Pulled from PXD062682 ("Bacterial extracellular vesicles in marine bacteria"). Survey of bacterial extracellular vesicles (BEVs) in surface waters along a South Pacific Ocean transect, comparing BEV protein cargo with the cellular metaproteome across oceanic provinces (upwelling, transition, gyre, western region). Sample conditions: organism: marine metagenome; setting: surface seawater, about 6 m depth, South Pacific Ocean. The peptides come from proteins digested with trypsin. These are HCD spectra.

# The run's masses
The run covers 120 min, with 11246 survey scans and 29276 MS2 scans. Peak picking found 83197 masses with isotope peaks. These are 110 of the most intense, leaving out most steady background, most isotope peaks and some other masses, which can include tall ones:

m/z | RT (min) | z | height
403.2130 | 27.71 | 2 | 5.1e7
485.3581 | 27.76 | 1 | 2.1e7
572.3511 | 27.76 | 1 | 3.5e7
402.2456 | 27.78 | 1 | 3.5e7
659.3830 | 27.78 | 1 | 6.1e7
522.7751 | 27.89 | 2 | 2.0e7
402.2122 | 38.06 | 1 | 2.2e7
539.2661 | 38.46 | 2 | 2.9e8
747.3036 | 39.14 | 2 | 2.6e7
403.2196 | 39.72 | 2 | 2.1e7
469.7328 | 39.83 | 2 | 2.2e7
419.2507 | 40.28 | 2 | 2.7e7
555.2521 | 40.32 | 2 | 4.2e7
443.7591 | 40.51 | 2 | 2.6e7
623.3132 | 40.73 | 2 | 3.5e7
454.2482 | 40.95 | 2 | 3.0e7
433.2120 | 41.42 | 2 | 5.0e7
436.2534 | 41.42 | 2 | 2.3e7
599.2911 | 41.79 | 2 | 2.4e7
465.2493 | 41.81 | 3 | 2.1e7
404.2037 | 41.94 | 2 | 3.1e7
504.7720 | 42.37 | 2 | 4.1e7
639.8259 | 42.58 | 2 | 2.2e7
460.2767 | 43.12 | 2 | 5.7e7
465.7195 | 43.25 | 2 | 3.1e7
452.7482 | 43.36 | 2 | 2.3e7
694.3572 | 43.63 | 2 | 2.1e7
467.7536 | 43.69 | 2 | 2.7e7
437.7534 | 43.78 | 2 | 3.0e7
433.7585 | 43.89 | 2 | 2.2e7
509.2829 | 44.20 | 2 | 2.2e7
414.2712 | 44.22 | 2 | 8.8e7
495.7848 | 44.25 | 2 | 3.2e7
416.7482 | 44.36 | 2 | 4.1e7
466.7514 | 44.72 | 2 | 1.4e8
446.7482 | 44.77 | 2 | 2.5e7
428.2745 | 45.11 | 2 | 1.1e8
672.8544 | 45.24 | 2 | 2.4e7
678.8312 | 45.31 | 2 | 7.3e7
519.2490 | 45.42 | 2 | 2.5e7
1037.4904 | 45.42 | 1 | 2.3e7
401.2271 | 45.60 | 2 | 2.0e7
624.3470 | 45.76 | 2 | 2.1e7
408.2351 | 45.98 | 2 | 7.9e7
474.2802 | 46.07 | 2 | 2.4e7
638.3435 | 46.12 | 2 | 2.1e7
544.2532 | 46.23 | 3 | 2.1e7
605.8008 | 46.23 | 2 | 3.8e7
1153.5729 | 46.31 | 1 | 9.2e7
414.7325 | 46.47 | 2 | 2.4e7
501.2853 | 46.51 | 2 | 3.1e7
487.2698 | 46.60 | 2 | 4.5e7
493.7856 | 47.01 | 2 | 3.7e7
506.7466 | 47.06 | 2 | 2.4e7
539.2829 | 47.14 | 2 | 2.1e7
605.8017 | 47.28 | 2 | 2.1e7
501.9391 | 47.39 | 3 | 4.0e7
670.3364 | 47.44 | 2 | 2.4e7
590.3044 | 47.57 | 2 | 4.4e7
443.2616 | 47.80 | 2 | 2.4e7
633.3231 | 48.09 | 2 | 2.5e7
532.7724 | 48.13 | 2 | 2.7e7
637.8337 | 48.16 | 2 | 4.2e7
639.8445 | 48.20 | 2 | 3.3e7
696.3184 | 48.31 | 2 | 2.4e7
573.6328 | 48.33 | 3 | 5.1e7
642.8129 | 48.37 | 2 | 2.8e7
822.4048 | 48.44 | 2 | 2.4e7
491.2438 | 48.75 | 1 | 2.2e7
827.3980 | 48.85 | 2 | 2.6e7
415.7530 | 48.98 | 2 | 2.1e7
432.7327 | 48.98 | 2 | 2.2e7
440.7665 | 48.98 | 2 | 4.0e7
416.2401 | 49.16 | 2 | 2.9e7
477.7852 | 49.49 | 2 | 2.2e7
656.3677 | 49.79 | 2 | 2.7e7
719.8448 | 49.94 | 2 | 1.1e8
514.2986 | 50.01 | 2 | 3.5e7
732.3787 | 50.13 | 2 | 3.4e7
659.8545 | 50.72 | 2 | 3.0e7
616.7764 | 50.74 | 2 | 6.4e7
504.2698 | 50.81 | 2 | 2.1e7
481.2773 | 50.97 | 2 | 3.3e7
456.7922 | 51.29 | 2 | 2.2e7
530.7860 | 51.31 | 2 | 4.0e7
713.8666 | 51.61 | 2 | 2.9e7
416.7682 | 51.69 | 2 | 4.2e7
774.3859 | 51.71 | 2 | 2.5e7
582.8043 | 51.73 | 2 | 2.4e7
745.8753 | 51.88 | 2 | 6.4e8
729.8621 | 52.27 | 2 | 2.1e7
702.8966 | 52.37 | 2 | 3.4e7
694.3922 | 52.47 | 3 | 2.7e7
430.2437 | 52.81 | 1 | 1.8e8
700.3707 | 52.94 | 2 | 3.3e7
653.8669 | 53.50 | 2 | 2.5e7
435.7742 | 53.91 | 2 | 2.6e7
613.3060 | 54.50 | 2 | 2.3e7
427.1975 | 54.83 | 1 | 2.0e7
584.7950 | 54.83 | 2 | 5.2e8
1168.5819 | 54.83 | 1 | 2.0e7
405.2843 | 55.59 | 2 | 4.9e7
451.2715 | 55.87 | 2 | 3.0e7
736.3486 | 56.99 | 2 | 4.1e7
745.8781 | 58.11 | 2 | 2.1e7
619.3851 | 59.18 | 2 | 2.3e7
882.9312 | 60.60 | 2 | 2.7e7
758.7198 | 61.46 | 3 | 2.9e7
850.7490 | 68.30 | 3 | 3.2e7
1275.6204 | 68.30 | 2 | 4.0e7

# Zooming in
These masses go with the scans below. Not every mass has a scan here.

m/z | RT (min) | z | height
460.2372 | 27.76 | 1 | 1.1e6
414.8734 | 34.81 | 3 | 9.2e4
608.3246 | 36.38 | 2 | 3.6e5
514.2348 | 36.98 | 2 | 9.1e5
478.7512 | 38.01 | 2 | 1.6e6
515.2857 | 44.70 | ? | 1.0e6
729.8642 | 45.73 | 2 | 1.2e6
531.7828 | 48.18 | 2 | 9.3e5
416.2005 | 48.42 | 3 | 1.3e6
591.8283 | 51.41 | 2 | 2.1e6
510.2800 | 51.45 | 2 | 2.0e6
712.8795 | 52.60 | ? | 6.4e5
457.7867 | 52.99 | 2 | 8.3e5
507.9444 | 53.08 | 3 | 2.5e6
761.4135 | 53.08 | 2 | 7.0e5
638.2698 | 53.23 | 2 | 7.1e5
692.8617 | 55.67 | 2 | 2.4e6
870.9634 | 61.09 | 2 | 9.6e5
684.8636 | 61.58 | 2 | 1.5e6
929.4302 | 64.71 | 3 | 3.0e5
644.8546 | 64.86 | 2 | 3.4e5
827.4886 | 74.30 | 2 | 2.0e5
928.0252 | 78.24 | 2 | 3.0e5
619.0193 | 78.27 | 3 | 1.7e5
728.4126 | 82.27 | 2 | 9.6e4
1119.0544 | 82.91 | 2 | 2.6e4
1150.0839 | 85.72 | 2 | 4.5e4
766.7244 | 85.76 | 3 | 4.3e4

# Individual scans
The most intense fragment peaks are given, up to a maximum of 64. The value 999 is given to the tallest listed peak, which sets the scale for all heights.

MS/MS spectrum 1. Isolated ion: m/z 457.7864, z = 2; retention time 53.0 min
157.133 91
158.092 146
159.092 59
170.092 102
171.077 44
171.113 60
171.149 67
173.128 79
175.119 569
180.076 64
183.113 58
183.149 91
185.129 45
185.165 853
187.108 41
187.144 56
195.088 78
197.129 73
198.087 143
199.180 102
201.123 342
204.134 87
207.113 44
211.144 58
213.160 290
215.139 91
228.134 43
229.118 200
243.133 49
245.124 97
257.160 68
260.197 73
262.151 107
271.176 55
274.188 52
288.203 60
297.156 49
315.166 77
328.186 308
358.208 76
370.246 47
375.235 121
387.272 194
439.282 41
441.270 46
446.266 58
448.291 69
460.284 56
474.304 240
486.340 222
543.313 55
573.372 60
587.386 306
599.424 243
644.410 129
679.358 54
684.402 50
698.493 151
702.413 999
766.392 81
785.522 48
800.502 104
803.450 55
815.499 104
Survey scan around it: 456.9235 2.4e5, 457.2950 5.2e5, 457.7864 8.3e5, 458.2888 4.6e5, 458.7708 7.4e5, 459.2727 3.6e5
Annotation: y(1) = 175.119; y(2) = 262.151; y(3) = 375.235; y(4) = 474.304; y(5) = 587.386; y(6) = 702.413; b(2) = 213.160; b(3) = 328.186; b(4) = 441.270; y(1)-NH3 = 158.092; y(2)-NH3 = 245.124; y(3)-NH3 = 358.208; y(6)-H2O = 684.402; a(2) = 185.165; IS-CO internal = 173.128; IS-H2O internal = 183.113; IS internal = 201.123; DI internal = 229.118
Proposed sequence: LVDIVISR (confidence 99%)

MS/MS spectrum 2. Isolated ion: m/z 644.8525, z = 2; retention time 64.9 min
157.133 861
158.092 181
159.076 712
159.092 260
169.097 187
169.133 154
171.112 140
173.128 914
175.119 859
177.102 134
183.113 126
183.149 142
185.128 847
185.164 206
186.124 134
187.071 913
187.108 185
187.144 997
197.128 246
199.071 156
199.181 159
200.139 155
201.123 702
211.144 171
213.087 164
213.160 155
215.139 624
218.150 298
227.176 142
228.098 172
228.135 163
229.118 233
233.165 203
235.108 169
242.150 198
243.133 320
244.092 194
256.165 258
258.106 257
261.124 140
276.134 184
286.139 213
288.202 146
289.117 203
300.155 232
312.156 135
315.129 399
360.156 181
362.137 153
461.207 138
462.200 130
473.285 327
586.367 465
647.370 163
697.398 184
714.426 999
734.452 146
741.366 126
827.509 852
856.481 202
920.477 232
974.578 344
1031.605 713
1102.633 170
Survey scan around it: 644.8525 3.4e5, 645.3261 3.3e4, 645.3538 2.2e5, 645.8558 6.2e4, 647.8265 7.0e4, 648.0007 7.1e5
Annotation: y(1) = 175.119; y(2) = 288.202; y(4) = 473.285; y(5) = 586.367; y(6) = 714.426; y(7) = 827.509; y(8) = 974.578; y(9) = 1031.605; y(10) = 1102.633; b(2) = 187.071; b(3) = 258.106; b(4) = 315.129; b(5) = 462.200; y(1)-NH3 = 158.092; y(6)-NH3 = 697.398; a(2) = 159.076; AGF internal = 276.134
Proposed sequence: DAAGFIQLNALR (confidence 99%)

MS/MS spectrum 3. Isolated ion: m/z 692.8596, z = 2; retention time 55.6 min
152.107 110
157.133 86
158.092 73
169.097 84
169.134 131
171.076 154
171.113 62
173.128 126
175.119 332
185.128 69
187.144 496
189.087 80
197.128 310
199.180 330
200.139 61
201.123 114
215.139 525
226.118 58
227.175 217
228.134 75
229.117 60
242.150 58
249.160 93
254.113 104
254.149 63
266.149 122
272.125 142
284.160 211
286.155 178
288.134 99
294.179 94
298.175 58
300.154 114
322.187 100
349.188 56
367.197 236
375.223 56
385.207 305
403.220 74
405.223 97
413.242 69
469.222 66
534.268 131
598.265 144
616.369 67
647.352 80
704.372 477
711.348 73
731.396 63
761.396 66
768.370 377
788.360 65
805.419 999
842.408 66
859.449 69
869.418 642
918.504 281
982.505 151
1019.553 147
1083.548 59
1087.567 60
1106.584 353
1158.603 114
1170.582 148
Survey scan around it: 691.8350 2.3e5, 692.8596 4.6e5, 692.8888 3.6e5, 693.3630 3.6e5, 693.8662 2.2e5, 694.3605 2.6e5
Annotation: y(1) = 175.119; y(2) = 322.187; y(3) = 469.222; y(4) = 598.265; y(5) = 711.348; y(6) = 768.370; y(7) = 869.418; y(8) = 982.505; y(9) = 1083.548; y(10) = 1170.582; b(2) = 215.139; b(4) = 403.220; y(1)-NH3 = 158.092; y(3)-CH4SO = 405.223; y(4)-CH4SO = 534.268; y(5)-CH4SO = 647.352; y(6)-CH4SO = 704.372; y(7)-CH4SO = 805.419; y(8)-CH4SO = 918.504; y(9)-CH4SO = 1019.553; y(10)-CH4SO = 1106.584; b(2)-H2O = 197.128; b(3)-H2O = 284.160; b(4)-H2O = 385.207; a(2) = 187.144; a(4) = 375.223; GIE internal = 300.154
Proposed sequence: LTSTITGIEM(ox)FR (confidence 99%)

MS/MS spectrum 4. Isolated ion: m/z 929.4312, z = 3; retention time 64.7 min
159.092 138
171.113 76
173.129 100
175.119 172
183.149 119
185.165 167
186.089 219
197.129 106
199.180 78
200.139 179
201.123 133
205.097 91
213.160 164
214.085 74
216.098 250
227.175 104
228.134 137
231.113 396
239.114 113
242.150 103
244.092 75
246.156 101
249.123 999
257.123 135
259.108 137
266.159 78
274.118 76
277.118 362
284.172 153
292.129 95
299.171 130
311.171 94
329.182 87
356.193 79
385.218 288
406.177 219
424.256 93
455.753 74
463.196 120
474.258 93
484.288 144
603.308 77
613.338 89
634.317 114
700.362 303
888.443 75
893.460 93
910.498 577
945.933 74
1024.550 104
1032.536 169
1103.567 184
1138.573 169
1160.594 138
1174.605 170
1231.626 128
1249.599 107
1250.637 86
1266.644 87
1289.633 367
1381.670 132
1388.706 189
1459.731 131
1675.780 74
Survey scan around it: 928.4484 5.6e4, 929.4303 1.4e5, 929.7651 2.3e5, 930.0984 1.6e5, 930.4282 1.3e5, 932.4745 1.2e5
Annotation: y(2) = 284.172; y(3) = 385.218; y(4) = 484.288; y(6) = 700.362; y(8) = 910.498; y(8) 2+ = 455.753; y(9) = 1024.550; y(11) = 1266.644; y(12) = 1381.670; y(14) = 1675.780; y(16) 2+ = 945.933; b(2) = 277.118; y(2)-H2O = 266.159; b(2)-H2O = 259.108; b(3)-H2O = 406.177; b(4)-H2O = 463.196; a(2) = 249.123; LS-CO internal = 173.129; LS internal = 201.123; FG internal = 205.097; SQ internal = 216.098; TH internal = 239.114; QL internal = 242.150; DQ internal = 244.092; FGS-H2O internal = 274.118; FGS internal = 292.129; SQL-H2O internal = 311.171; SQL internal = 329.182
Proposed sequence: EFFGSSQLSQFM(ox)DQNNPLSEVTHK (confidence 99%)

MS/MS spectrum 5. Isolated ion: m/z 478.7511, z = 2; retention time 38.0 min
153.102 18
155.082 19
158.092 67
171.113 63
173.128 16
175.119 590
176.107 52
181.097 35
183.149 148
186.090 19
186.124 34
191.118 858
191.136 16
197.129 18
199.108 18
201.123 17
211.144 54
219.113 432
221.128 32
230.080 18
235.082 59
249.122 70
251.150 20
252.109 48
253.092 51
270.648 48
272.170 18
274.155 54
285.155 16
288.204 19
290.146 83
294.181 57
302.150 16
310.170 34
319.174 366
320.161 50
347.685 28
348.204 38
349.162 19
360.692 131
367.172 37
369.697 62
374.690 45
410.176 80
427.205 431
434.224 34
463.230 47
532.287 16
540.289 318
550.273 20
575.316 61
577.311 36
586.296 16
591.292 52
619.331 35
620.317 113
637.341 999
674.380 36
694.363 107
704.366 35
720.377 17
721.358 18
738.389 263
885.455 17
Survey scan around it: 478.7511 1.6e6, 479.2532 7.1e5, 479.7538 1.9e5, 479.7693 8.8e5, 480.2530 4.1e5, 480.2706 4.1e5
Annotation: y(1) = 175.119; y(2) = 290.146; y(3) = 427.205; y(4) = 540.289; y(4) 2+ = 270.648; y(5) = 637.341; y(5) 2+ = 319.174; y(6) = 738.389; y(6) 2+ = 369.697; y(7) = 885.455; b(2) = 219.113; b(3) = 320.161; y(1)-NH3 = 158.092; y(3)-NH3 = 410.176; y(5)-H2O = 619.331; y(5)-NH3 = 620.317; y(5)-H2O 2+ = 310.170; y(6)-H2O = 720.377; y(6)-NH3 = 721.358; y(6)-H2O 2+ = 360.692; y(7)-H2O 2+ = 434.224; b(3)-H2O = 302.150; a(2) = 191.118; TP-CO internal = 171.113; TP-H2O internal = 181.097; PL-CO internal = 183.149; TP internal = 199.108; PL internal = 211.144; FT-CO internal = 221.128; FT internal = 249.122; LH internal = 251.150; HD internal = 253.092; PLH internal = 348.204; PLHD internal = 463.230
Proposed sequence: AFTPLHDR (confidence 99%)

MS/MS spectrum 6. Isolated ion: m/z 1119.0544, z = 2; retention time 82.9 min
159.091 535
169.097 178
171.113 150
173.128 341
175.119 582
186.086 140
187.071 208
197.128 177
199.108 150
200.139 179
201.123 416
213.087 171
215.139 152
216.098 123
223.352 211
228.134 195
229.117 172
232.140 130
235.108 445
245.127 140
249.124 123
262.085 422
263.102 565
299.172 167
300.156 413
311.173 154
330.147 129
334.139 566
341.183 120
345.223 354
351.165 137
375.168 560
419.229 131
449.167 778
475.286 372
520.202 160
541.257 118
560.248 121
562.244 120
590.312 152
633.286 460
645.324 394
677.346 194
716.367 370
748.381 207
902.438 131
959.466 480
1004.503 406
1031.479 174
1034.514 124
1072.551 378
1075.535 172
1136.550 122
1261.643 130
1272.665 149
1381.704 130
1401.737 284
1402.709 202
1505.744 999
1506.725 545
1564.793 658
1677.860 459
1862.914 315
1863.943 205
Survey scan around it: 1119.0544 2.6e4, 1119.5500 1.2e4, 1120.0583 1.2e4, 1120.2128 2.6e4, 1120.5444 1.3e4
Annotation: y(1) = 175.119; y(2) = 232.140; y(3) = 345.223; y(6) = 645.324; y(7) = 716.367; y(8) = 902.438; y(9) = 959.466; y(10) = 1072.551; y(12) = 1272.665; y(15) = 1677.860; b(2) = 262.085; b(3) = 375.168; b(5) = 560.248; b(3)-CH4SO = 311.173; IGQ internal = 299.172; immonium W = 159.091
Proposed sequence: M(ox)NIGQIYETVLGWAGQN(deam)LGR (confidence 90%) / M(ox)NIGQIYETVLGWAGQ(deam)NLGR (confidence 10%)

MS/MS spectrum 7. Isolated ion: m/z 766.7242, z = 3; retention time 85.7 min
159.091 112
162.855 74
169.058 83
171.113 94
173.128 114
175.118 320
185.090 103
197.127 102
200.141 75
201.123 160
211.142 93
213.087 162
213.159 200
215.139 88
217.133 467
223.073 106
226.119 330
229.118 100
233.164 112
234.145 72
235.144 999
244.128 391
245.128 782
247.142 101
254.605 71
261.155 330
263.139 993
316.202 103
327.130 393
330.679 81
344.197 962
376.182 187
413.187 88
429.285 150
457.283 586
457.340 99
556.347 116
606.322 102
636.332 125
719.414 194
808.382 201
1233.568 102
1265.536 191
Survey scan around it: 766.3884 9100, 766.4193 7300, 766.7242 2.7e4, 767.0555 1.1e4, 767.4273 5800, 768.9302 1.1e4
Annotation: y(2) = 261.155; y(3) = 376.182; y(5) = 636.332; y(7) = 808.382; y(11) = 1265.536; b(2) = 263.139; b(6) = 719.414; y(2)-NH3 = 244.128; b(2)-H2O = 245.128; a(2) = 235.144; VT-CO internal = 173.128; PD-CO internal = 185.090; VT internal = 201.123; IP internal = 211.142; PD internal = 213.087; VL internal = 213.159; LD internal = 229.118; FV internal = 247.142; PDN internal = 327.130; PFV internal = 344.197; IPFV internal = 457.283; PFVLV internal = 556.347
Proposed sequence: VYIPFVLVTPDNMGDFLDKN picked at isotope +1 (confidence 90%)

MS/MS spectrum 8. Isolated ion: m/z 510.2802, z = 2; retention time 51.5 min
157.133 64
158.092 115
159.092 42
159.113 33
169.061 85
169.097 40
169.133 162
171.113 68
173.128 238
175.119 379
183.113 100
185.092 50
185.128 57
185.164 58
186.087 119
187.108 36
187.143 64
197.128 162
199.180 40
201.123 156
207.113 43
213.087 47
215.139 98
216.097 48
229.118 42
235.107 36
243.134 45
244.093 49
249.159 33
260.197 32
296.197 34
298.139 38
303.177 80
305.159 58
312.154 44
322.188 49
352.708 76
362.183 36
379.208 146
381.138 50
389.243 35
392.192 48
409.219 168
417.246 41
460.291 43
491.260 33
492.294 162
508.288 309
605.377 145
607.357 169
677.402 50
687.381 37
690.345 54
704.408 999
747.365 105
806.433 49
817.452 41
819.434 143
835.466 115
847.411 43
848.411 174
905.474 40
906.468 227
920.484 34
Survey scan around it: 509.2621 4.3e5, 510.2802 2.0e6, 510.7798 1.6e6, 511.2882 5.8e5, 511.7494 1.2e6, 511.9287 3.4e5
Annotation: y(1) = 175.119; y(2) = 322.188; y(3) = 409.219; y(4) = 508.288; y(5) = 607.357; y(6) = 704.408; y(6) 2+ = 352.708; y(7) = 819.434; y(8) = 906.468; b(2) = 201.123; y(1)-NH3 = 158.092; y(2)-NH3 = 305.159; y(3)-NH3 = 392.192; y(4)-NH3 = 491.260; y(6)-NH3 = 687.381; b(2)-H2O = 183.113; b(3)-H2O = 298.139; a(2) = 173.128; VS-CO internal = 159.113; VS-H2O internal = 169.097; PV-CO internal = 169.133; DP-CO internal = 185.092; VS internal = 187.108; PV internal = 197.128; SF-CO internal = 207.113; DP internal = 213.087; SF internal = 235.107; PVV internal = 296.197; DPV internal = 312.154
Proposed sequence: ISDPVVSFR (confidence 99%)

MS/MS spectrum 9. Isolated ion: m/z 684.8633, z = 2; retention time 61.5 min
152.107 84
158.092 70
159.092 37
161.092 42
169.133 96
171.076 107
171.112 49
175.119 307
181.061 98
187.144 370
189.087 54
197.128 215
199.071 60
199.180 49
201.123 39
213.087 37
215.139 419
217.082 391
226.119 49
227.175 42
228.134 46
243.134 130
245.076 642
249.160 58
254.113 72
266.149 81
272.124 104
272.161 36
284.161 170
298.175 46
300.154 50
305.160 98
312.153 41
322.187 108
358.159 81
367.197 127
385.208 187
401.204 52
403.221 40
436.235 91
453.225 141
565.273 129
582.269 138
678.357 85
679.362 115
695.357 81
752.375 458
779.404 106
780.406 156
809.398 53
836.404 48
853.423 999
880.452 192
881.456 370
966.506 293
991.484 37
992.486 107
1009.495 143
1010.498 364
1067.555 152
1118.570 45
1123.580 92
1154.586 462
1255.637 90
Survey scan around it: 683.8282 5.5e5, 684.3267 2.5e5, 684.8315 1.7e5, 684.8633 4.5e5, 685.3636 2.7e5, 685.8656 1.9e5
Against scan 3, the neutral mass is about 15.99 Da lighter. Shared peaks include that scan's b(2), b(4), y(1) and y(2). Moved by the same mass: scan 3's y(3) to 453.225, y(4) to 582.269, y(5) to 695.357, y(6) to 752.375, y(7) to 853.423.
Annotation: y(1) = 175.119; y(2) = 322.187; y(3) = 453.225; y(4) = 582.269; y(5) = 695.357; y(6) = 752.375; y(7) = 853.423; y(8) = 966.506; y(9) = 1067.555; y(10) = 1154.586; y(11) = 1255.637; b(2) = 215.139; b(4) = 403.221; y(1)-NH3 = 158.092; y(2)-NH3 = 305.160; y(7)-NH3 = 836.404; b(2)-H2O = 197.128; b(3)-H2O = 284.161; b(4)-H2O = 385.208; a(2) = 187.144; TS-CO internal = 161.092; TS-H2O internal = 171.076; GI internal = 171.112; TS internal = 189.087; IE internal = 243.134; ITG internal = 272.161; GIE internal = 300.154; TGIE internal = 401.204
Proposed sequence: LTSTITGIEMFR (confidence 99%)

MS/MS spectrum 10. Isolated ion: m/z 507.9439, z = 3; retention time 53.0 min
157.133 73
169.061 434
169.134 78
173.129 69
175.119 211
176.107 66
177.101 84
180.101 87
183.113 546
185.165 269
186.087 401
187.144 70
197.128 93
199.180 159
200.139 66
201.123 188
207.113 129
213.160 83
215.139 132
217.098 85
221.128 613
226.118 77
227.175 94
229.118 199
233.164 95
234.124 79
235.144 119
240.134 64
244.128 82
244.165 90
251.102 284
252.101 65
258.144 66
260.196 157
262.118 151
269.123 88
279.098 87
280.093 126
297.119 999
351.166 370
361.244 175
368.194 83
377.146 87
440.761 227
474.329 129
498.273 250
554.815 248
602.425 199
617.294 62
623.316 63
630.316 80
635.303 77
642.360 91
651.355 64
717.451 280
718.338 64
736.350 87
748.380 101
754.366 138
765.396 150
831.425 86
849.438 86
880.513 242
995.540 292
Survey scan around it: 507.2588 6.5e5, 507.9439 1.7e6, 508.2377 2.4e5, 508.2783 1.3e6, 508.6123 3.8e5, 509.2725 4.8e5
Annotation: y(2) = 260.196; y(3) = 361.244; y(4) = 474.329; y(5) = 602.425; y(6) = 717.451; y(7) = 880.513; y(7) 2+ = 440.761; y(8) = 995.540; y(8) 2+ = 498.273; y(9) 2+ = 554.815; b(2)-H2O = 169.061; b(3)-H2O = 297.119
Proposed sequence: EGQVLDYDKLTLK (confidence 99%)

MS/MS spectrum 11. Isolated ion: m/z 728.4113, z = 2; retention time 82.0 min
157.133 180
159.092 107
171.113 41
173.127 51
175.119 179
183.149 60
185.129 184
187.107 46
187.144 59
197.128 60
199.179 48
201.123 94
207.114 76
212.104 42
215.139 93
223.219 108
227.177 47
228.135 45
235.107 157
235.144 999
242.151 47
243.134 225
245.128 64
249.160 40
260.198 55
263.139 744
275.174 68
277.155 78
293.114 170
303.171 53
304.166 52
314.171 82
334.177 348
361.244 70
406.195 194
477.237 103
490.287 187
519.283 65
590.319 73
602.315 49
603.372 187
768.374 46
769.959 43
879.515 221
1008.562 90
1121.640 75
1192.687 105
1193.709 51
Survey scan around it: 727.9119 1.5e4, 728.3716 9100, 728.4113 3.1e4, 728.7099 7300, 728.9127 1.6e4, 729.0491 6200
Annotation: y(2) = 260.198; y(3) = 361.244; y(4) = 490.287; y(5) = 603.372; y(7) = 879.515; y(8) = 1008.562; y(9) = 1121.640; y(10) = 1192.687; b(2) = 263.139; b(3) = 334.177; b(2)-H2O = 245.128; a(2) = 235.144; AL-CO internal = 157.133; AL internal = 185.129; TL-CO internal = 187.144; TL-H2O internal = 197.128; IL-CO internal = 199.179; YA-CO internal = 207.114; TL internal = 215.139; IL internal = 227.177; YA internal = 235.107; LE internal = 243.134; YI-CO internal = 249.160; YI internal = 277.155; EY internal = 293.114; ALE internal = 314.171; LEY internal = 406.195; YALE internal = 477.237; LEYI internal = 519.283
Proposed sequence: VYALEYILETLK picked at isotope +1 (confidence 99%)

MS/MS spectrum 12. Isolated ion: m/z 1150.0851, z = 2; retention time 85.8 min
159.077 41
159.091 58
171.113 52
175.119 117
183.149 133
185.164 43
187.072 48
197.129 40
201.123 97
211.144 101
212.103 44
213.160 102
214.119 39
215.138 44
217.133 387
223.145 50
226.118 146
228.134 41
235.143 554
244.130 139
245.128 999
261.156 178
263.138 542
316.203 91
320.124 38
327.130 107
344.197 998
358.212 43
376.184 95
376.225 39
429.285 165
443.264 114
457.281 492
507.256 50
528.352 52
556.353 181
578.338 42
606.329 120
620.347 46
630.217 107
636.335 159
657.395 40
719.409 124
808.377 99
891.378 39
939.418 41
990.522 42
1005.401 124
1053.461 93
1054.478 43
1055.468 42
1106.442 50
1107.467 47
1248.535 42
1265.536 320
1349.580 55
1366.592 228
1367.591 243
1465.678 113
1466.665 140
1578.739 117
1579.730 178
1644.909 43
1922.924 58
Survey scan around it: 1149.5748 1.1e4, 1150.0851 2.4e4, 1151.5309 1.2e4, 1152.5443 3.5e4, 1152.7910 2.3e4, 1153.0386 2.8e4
Annotation: y(2) = 261.156; y(3) = 376.184; y(5) = 636.335; y(7) = 808.377; y(8) = 939.418; y(9) = 1053.461; y(11) = 1265.536; y(12) = 1366.592; y(13) = 1465.678; y(14) = 1578.739; b(2) = 263.138; b(3) = 376.225; b(5) = 620.347; b(6) = 719.409; y(2)-NH3 = 244.130; y(11)-NH3 = 1248.535; y(12)-NH3 = 1349.580; b(2)-H2O = 245.128; b(3)-H2O = 358.212; a(2) = 235.143; IP-CO internal = 183.149; VL-CO internal = 185.164; VT internal = 201.123; IP internal = 211.144; VL internal = 213.160; GDF internal = 320.124; PDN internal = 327.130; PFV internal = 344.197; IPFV internal = 457.281; PDNMGD internal = 630.217; PFVLVT internal = 657.395; y(12) M+1 = 1367.591; y(14) M+1 = 1579.730
Proposed sequence: VYIPFVLVTPDNMGDFLDKN picked at isotope +2 (confidence 99%)

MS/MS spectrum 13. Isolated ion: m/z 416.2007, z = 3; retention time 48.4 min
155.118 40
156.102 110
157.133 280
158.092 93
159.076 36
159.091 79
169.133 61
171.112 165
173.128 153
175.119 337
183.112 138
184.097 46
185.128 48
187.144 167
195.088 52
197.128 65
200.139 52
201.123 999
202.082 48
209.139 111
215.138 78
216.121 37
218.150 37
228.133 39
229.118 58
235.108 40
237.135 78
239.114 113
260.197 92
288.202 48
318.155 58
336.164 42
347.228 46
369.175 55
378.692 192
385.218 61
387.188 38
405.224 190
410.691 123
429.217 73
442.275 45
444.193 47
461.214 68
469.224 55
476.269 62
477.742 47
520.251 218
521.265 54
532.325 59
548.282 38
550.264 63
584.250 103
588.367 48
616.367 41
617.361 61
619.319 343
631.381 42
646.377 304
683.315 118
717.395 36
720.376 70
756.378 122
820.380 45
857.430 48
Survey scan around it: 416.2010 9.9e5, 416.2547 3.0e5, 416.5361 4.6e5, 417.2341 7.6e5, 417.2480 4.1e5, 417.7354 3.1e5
Annotation: y(1) = 175.119; y(3) = 469.224; y(4) = 584.250; y(5) = 683.315; y(6) = 820.380; y(6) 2+ = 410.691; y(7) 2+ = 461.214; b(2) = 229.118; y(1)-NH3 = 158.092; y(3)-CH4SO = 405.224; y(4)-CH4SO = 520.251; y(5)-CH4SO = 619.319; y(6)-CH4SO = 756.378; y(6)-CH4SO 2+ = 378.692; y(7)-CH4SO = 857.430; y(7)-CH4SO 2+ = 429.217; a(2) = 201.123; PTH-H2O internal = 318.155; PTH internal = 336.164; PTHVD internal = 550.264
Proposed sequence: DLPTHVDFM(ox)R (confidence 99%)

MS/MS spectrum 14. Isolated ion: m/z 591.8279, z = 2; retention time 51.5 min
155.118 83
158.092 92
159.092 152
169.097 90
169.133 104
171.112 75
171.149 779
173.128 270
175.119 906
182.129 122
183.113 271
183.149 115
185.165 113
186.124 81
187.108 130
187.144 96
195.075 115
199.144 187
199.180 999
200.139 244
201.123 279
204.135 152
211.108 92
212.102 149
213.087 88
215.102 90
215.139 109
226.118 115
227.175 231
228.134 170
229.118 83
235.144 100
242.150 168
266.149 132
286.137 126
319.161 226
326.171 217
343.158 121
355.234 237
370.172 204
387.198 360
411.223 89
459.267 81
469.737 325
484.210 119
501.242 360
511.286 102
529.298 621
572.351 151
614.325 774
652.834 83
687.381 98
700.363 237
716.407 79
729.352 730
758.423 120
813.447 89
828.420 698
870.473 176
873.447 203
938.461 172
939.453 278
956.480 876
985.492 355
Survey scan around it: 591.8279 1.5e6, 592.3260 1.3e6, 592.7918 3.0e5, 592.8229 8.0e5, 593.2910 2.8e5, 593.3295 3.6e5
Annotation: y(1) = 175.119; y(3) = 387.198; y(4) = 501.242; y(5) = 614.325; y(6) = 729.352; y(7) = 828.420; y(8) = 956.480; b(2) = 227.175; b(3) = 355.234; y(1)-NH3 = 158.092; y(3)-NH3 = 370.172; y(4)-NH3 = 484.210; y(8)-H2O = 938.461; y(8)-NH3 = 939.453; y(8)-H2O 2+ = 469.737; a(2) = 199.180; VD-CO internal = 187.108; QV-CO internal = 200.139; DI-CO internal = 201.123; NP internal = 212.102; PD internal = 213.087; VD internal = 215.102; QV internal = 228.134; DI internal = 229.118; IQ internal = 242.150; QVD internal = 343.158
Proposed sequence: IIQVDINPDR (confidence 99%)

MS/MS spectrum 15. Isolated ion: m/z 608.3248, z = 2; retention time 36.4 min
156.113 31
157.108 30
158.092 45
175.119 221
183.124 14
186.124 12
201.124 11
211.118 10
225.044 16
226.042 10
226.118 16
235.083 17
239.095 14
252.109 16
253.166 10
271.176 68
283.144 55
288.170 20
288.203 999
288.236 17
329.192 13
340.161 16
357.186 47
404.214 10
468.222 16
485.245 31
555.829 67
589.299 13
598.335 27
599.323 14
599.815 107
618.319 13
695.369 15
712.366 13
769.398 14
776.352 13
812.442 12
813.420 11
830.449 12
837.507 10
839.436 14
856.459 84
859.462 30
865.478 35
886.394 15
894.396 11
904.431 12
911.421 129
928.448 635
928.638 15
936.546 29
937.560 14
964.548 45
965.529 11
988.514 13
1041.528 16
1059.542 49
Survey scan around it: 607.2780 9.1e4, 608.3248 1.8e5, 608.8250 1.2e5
Annotation: y(1) = 175.119; y(8) = 859.462; y(9) = 988.514; y(10) = 1059.542; b(3) = 357.186; b(10) = 1041.528; y(1)-H2O = 157.108; y(1)-NH3 = 158.092; b(2)-NH3 = 211.118; b(3)-NH3 = 340.161; a(3) = 329.192; p-H2O 2+ = 599.323; p-NH3 2+ = 599.815
Proposed sequence: RAEAEALTQAR (confidence 45%)

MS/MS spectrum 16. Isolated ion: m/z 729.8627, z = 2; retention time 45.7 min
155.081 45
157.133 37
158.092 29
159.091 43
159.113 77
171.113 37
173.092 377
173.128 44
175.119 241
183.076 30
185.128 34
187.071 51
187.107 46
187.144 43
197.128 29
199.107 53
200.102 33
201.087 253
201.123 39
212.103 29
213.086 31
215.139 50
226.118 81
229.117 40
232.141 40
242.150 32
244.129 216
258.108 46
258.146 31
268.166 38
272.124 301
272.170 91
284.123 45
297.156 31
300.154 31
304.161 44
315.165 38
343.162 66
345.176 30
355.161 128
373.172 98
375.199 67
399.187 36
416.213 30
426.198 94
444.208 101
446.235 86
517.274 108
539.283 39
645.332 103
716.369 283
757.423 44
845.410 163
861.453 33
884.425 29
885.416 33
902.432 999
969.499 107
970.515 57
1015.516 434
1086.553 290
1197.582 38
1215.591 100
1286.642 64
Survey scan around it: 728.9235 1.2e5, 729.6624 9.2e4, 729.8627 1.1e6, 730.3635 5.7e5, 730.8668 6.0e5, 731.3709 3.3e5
Annotation: y(1) = 175.119; y(2) = 304.161; y(3) = 375.199; y(4) = 446.235; y(5) = 517.274; y(6) = 645.332; y(7) = 716.369; y(8) = 845.410; y(9) = 902.432; y(10) = 1015.516; y(11) = 1086.553; y(12) = 1215.591; y(13) = 1286.642; b(2) = 173.092; b(3) = 244.129; b(4) = 373.172; b(5) = 444.208; y(1)-NH3 = 158.092; y(9)-H2O = 884.425; y(12)-H2O = 1197.582; b(2)-H2O = 155.081; b(3)-H2O = 226.118; b(4)-H2O = 355.161; b(5)-H2O = 426.198; b(6)-H2O = 539.283; a(4) = 345.176; a(5) = 416.213; AL-CO internal = 157.133; LG internal = 171.113; AE-H2O internal = 183.076; AL internal = 185.128; GE internal = 187.071; AQ internal = 200.102; AE internal = 201.087; ALG internal = 242.150; GEA internal = 258.108; AAE internal = 272.124; LGE internal = 300.154; AAEA internal = 343.162
Proposed sequence: TAAEALGEAQAAAER (confidence 99%)

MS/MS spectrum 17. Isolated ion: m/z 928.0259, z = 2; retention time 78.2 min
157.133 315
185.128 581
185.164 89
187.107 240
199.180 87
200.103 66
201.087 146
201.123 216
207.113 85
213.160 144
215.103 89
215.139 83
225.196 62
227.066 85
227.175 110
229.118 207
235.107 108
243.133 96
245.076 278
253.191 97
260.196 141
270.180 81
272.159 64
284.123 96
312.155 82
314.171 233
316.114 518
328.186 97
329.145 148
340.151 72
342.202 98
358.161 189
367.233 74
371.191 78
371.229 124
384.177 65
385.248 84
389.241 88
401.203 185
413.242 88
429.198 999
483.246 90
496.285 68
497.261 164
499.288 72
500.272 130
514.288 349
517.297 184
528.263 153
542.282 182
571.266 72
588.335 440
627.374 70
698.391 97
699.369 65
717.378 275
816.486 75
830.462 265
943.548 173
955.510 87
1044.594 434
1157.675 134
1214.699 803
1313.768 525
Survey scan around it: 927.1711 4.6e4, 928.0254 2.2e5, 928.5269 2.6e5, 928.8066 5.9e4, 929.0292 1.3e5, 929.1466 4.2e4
Annotation: y(2) = 260.196; y(3) = 389.241; y(4) = 517.297; y(5) = 588.335; y(6) = 717.378; y(7) = 830.462; y(8) = 943.548; y(9) = 1044.594; y(10) = 1157.675; y(11) = 1214.699; y(12) = 1313.768; b(2) = 185.128; b(3) = 314.171; b(4) = 429.198; b(5) = 542.282; y(3)-H2O = 371.229; y(4)-H2O = 499.288; y(4)-NH3 = 500.272; y(6)-H2O = 699.369; y(9)-NH3 2+ = 514.288; a(2) = 157.133; a(4) = 401.203; IV-CO internal = 185.164; LL-CO internal = 199.180; AQ internal = 200.103; AE internal = 201.087; DI-CO internal = 201.123; IV internal = 213.160; LT internal = 215.139; ED-H2O internal = 227.066; LL internal = 227.175; DI internal = 229.118; LE internal = 243.133; ED internal = 245.076; IVG internal = 270.180; GLT internal = 272.159; AED internal = 316.114; DIV internal = 328.186; EAQ internal = 329.145; EDI-H2O internal = 340.151; EDI internal = 358.161; QEL internal = 371.191
Proposed sequence: LAEDIVGLTLLEAQELK (confidence 99%)

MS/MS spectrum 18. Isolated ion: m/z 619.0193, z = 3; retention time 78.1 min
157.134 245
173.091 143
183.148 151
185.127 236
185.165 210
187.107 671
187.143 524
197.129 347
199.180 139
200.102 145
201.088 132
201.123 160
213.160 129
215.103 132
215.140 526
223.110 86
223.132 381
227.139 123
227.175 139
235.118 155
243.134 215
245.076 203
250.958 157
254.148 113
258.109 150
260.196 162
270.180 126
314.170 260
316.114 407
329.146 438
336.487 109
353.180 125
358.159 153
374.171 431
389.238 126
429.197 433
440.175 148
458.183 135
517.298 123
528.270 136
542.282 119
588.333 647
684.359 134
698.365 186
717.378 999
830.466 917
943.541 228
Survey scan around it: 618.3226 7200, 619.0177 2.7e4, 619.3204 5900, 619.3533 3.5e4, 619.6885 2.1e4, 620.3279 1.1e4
The same neutral mass as scan 17, at another charge and at about the same time. The peaks in common include scan 17's b(5), y(2), y(3), y(4), y(5), y(6), y(7) and y(8).
Annotation: y(2) = 260.196; y(3) = 389.238; y(4) = 517.298; y(5) = 588.333; y(6) = 717.378; y(7) = 830.466; y(8) = 943.541; b(2) = 185.127; b(3) = 314.170; b(4) = 429.197; b(5) = 542.282; b(7) = 698.365; a(2) = 157.134; IVG internal = 270.180; AED internal = 316.114; EAQ internal = 329.146; EDI internal = 358.159
Proposed sequence: LAEDIVGLTLLEAQELK (confidence 99%)

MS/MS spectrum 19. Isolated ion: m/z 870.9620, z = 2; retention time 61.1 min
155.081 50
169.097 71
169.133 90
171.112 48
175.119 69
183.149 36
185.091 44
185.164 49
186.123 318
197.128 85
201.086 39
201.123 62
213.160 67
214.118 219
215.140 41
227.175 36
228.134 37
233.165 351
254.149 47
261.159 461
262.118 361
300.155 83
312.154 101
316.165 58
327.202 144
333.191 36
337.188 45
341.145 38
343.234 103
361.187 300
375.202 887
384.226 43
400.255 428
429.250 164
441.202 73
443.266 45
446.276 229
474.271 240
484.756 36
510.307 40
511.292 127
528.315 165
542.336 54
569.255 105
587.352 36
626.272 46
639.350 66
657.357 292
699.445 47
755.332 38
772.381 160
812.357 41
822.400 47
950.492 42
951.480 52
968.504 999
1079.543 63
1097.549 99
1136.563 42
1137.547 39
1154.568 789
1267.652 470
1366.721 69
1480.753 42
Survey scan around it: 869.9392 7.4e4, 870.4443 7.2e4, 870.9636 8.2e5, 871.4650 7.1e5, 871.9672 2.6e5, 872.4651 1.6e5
Annotation: y(3) = 343.234; y(4) = 400.255; y(5) = 528.315; y(6) = 657.357; y(7) = 772.381; y(9) = 968.504; y(9) 2+ = 484.756; y(10) = 1097.549; y(11) = 1154.568; y(12) = 1267.652; y(13) = 1366.721; y(14) = 1480.753; b(2) = 261.159; b(3) = 375.202; b(4) = 474.271; b(5) = 587.352; y(5)-NH3 = 511.292; y(6)-H2O = 639.350; y(9)-H2O = 950.492; y(9)-NH3 = 951.480; y(10)-H2O = 1079.543; y(11)-H2O = 1136.563; y(11)-NH3 = 1137.547; a(2) = 233.165; a(4) = 446.276; GP internal = 155.081; PV-CO internal = 169.133; LG internal = 171.112; VL-CO internal = 185.164; NV-CO internal = 186.123; PV internal = 197.128; VL internal = 213.160; NV internal = 214.118; GPV internal = 254.149; FN internal = 262.118; LGE internal = 300.155; PVD internal = 312.154; NVL internal = 327.202; FNV internal = 361.187; NVLG internal = 384.226; PVDEQ internal = 569.255
Proposed sequence: IFNVLGEPVDEQGPVK (confidence 99%)

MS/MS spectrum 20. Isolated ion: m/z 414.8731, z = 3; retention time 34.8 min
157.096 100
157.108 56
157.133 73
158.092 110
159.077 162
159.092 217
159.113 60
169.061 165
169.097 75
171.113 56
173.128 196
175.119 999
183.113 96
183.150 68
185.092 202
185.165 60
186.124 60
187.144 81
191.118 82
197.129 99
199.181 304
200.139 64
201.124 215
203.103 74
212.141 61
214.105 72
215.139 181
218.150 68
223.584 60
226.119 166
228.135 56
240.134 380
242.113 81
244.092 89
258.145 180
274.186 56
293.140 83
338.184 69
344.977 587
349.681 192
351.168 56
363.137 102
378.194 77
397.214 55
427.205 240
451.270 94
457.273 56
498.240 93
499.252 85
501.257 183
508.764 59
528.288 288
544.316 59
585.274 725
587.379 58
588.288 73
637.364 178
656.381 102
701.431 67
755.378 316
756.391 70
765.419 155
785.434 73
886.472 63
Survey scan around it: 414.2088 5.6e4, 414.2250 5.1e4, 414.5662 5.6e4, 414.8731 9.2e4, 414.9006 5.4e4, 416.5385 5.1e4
Annotation: y(1) = 175.119; y(3) = 427.205; y(3) 2+ = 214.105; y(4) = 498.240; y(5) = 585.274; y(5) 2+ = 293.140; y(6) 2+ = 349.681; y(7) = 755.378; y(7) 2+ = 378.194; y(1)-H2O = 157.108; y(1)-NH3 = 158.092; b(2)-H2O = 169.061; a(2) = 159.077; a(3) = 258.145
Proposed sequence: EGVTTGISAHDR (confidence 98%)

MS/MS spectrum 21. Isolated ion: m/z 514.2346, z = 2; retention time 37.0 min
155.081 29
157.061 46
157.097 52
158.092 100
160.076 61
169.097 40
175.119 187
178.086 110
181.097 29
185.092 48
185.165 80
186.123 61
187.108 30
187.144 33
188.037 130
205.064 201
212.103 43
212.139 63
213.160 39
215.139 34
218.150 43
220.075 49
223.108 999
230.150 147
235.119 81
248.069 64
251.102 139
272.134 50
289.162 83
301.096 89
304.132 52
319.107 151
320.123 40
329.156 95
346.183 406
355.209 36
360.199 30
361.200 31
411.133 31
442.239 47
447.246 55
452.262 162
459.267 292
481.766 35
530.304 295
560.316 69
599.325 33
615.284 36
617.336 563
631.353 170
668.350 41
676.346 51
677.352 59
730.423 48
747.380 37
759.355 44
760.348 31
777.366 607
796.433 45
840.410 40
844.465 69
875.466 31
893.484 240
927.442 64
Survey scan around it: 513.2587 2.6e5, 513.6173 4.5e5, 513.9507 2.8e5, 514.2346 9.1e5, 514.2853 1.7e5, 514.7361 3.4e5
Annotation: y(1) = 175.119; y(3) = 289.162; y(4) = 346.183; y(5) = 459.267; y(6) = 530.304; y(7) = 617.336; y(8) = 777.366; b(2) = 251.102; b(3) = 411.133; y(1)-NH3 = 158.092; y(3)-NH3 = 272.134; y(4)-NH3 = 329.156; y(5)-NH3 = 442.239; y(7)-H2O = 599.325; y(8)-H2O = 759.355; a(2) = 223.108; C(cam)S-CO internal = 220.075; C(cam)S internal = 248.069; C(cam)SA-H2O internal = 301.096; C(cam)SA internal = 319.107
Proposed sequence: SYC(cam)SAIGGGR (confidence 99%)

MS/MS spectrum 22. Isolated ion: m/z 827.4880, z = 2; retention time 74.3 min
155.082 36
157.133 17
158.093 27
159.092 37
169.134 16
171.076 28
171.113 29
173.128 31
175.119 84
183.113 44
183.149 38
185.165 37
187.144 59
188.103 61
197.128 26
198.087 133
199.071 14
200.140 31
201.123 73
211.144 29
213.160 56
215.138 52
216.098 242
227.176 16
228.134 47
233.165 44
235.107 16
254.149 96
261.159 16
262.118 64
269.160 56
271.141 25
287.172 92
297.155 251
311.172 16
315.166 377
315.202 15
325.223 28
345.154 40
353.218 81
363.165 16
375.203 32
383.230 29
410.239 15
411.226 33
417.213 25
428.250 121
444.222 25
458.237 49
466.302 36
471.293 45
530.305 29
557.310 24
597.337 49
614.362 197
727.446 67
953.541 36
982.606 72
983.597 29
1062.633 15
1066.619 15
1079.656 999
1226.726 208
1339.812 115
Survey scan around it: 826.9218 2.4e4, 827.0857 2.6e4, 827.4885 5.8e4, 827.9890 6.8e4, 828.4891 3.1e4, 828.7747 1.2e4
Annotation: y(1) = 175.119; y(6) = 614.362; y(7) = 727.446; y(10) = 982.606; y(11) = 1079.656; y(12) = 1226.726; y(13) = 1339.812; b(2) = 216.098; b(3) = 315.166; b(4) = 428.250; y(1)-NH3 = 158.093; y(6)-NH3 = 597.337; y(11)-NH3 = 1062.633; b(2)-H2O = 198.087; b(2)-NH3 = 199.071; b(3)-H2O = 297.155; b(4)-H2O = 410.239; b(4)-NH3 = 411.226; b(5)-H2O = 557.310; a(2) = 188.103; a(3) = 287.172; PG internal = 155.082; TV-CO internal = 173.128; TV-H2O internal = 183.113; IP-CO internal = 183.149; VL-CO internal = 185.165; IT-CO internal = 187.144; IT-H2O internal = 197.128; TV internal = 201.123; IP internal = 211.144; VL internal = 213.160; IT internal = 215.138; LF-CO internal = 233.165; PGV internal = 254.149; LF internal = 261.159; PGVV internal = 353.218; PITA internal = 383.230; PGVVI internal = 466.302
Proposed sequence: NTVLFPGVVIPITAGR (confidence 99%)

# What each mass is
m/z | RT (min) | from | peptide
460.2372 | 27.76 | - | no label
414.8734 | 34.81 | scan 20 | EGVTTGISAHDR
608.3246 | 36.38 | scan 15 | RAEAEALTQAR (only a guess)
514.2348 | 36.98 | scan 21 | SYC(cam)SAIGGGR
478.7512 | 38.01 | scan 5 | AFTPLHDR
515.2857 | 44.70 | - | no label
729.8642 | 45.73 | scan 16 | TAAEALGEAQAAAER
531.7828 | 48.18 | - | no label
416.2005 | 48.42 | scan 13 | DLPTHVDFM(ox)R
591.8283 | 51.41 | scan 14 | IIQVDINPDR
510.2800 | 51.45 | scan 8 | ISDPVVSFR
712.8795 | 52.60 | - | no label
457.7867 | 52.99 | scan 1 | LVDIVISR
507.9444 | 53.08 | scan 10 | EGQVLDYDKLTLK
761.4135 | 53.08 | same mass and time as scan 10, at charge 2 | EGQVLDYDKLTLK
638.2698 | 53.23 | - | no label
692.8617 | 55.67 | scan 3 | LTSTITGIEM(ox)FR
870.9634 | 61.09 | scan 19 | IFNVLGEPVDEQGPVK
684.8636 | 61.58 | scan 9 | LTSTITGIEMFR
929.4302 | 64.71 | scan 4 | EFFGSSQLSQFM(ox)DQNNPLSEVTHK
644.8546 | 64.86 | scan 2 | DAAGFIQLNALR
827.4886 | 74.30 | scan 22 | NTVLFPGVVIPITAGR
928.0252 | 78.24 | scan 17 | LAEDIVGLTLLEAQELK
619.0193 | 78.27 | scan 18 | LAEDIVGLTLLEAQELK
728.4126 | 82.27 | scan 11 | VYALEYILETLK picked at isotope +1
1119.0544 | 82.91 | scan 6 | M(ox)NIGQIYETVLGWAGQN(deam)LGR (site uncertain)
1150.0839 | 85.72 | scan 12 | VYIPFVLVTPDNMGDFLDKN picked at isotope +2
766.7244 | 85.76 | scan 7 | VYIPFVLVTPDNMGDFLDKN picked at isotope +1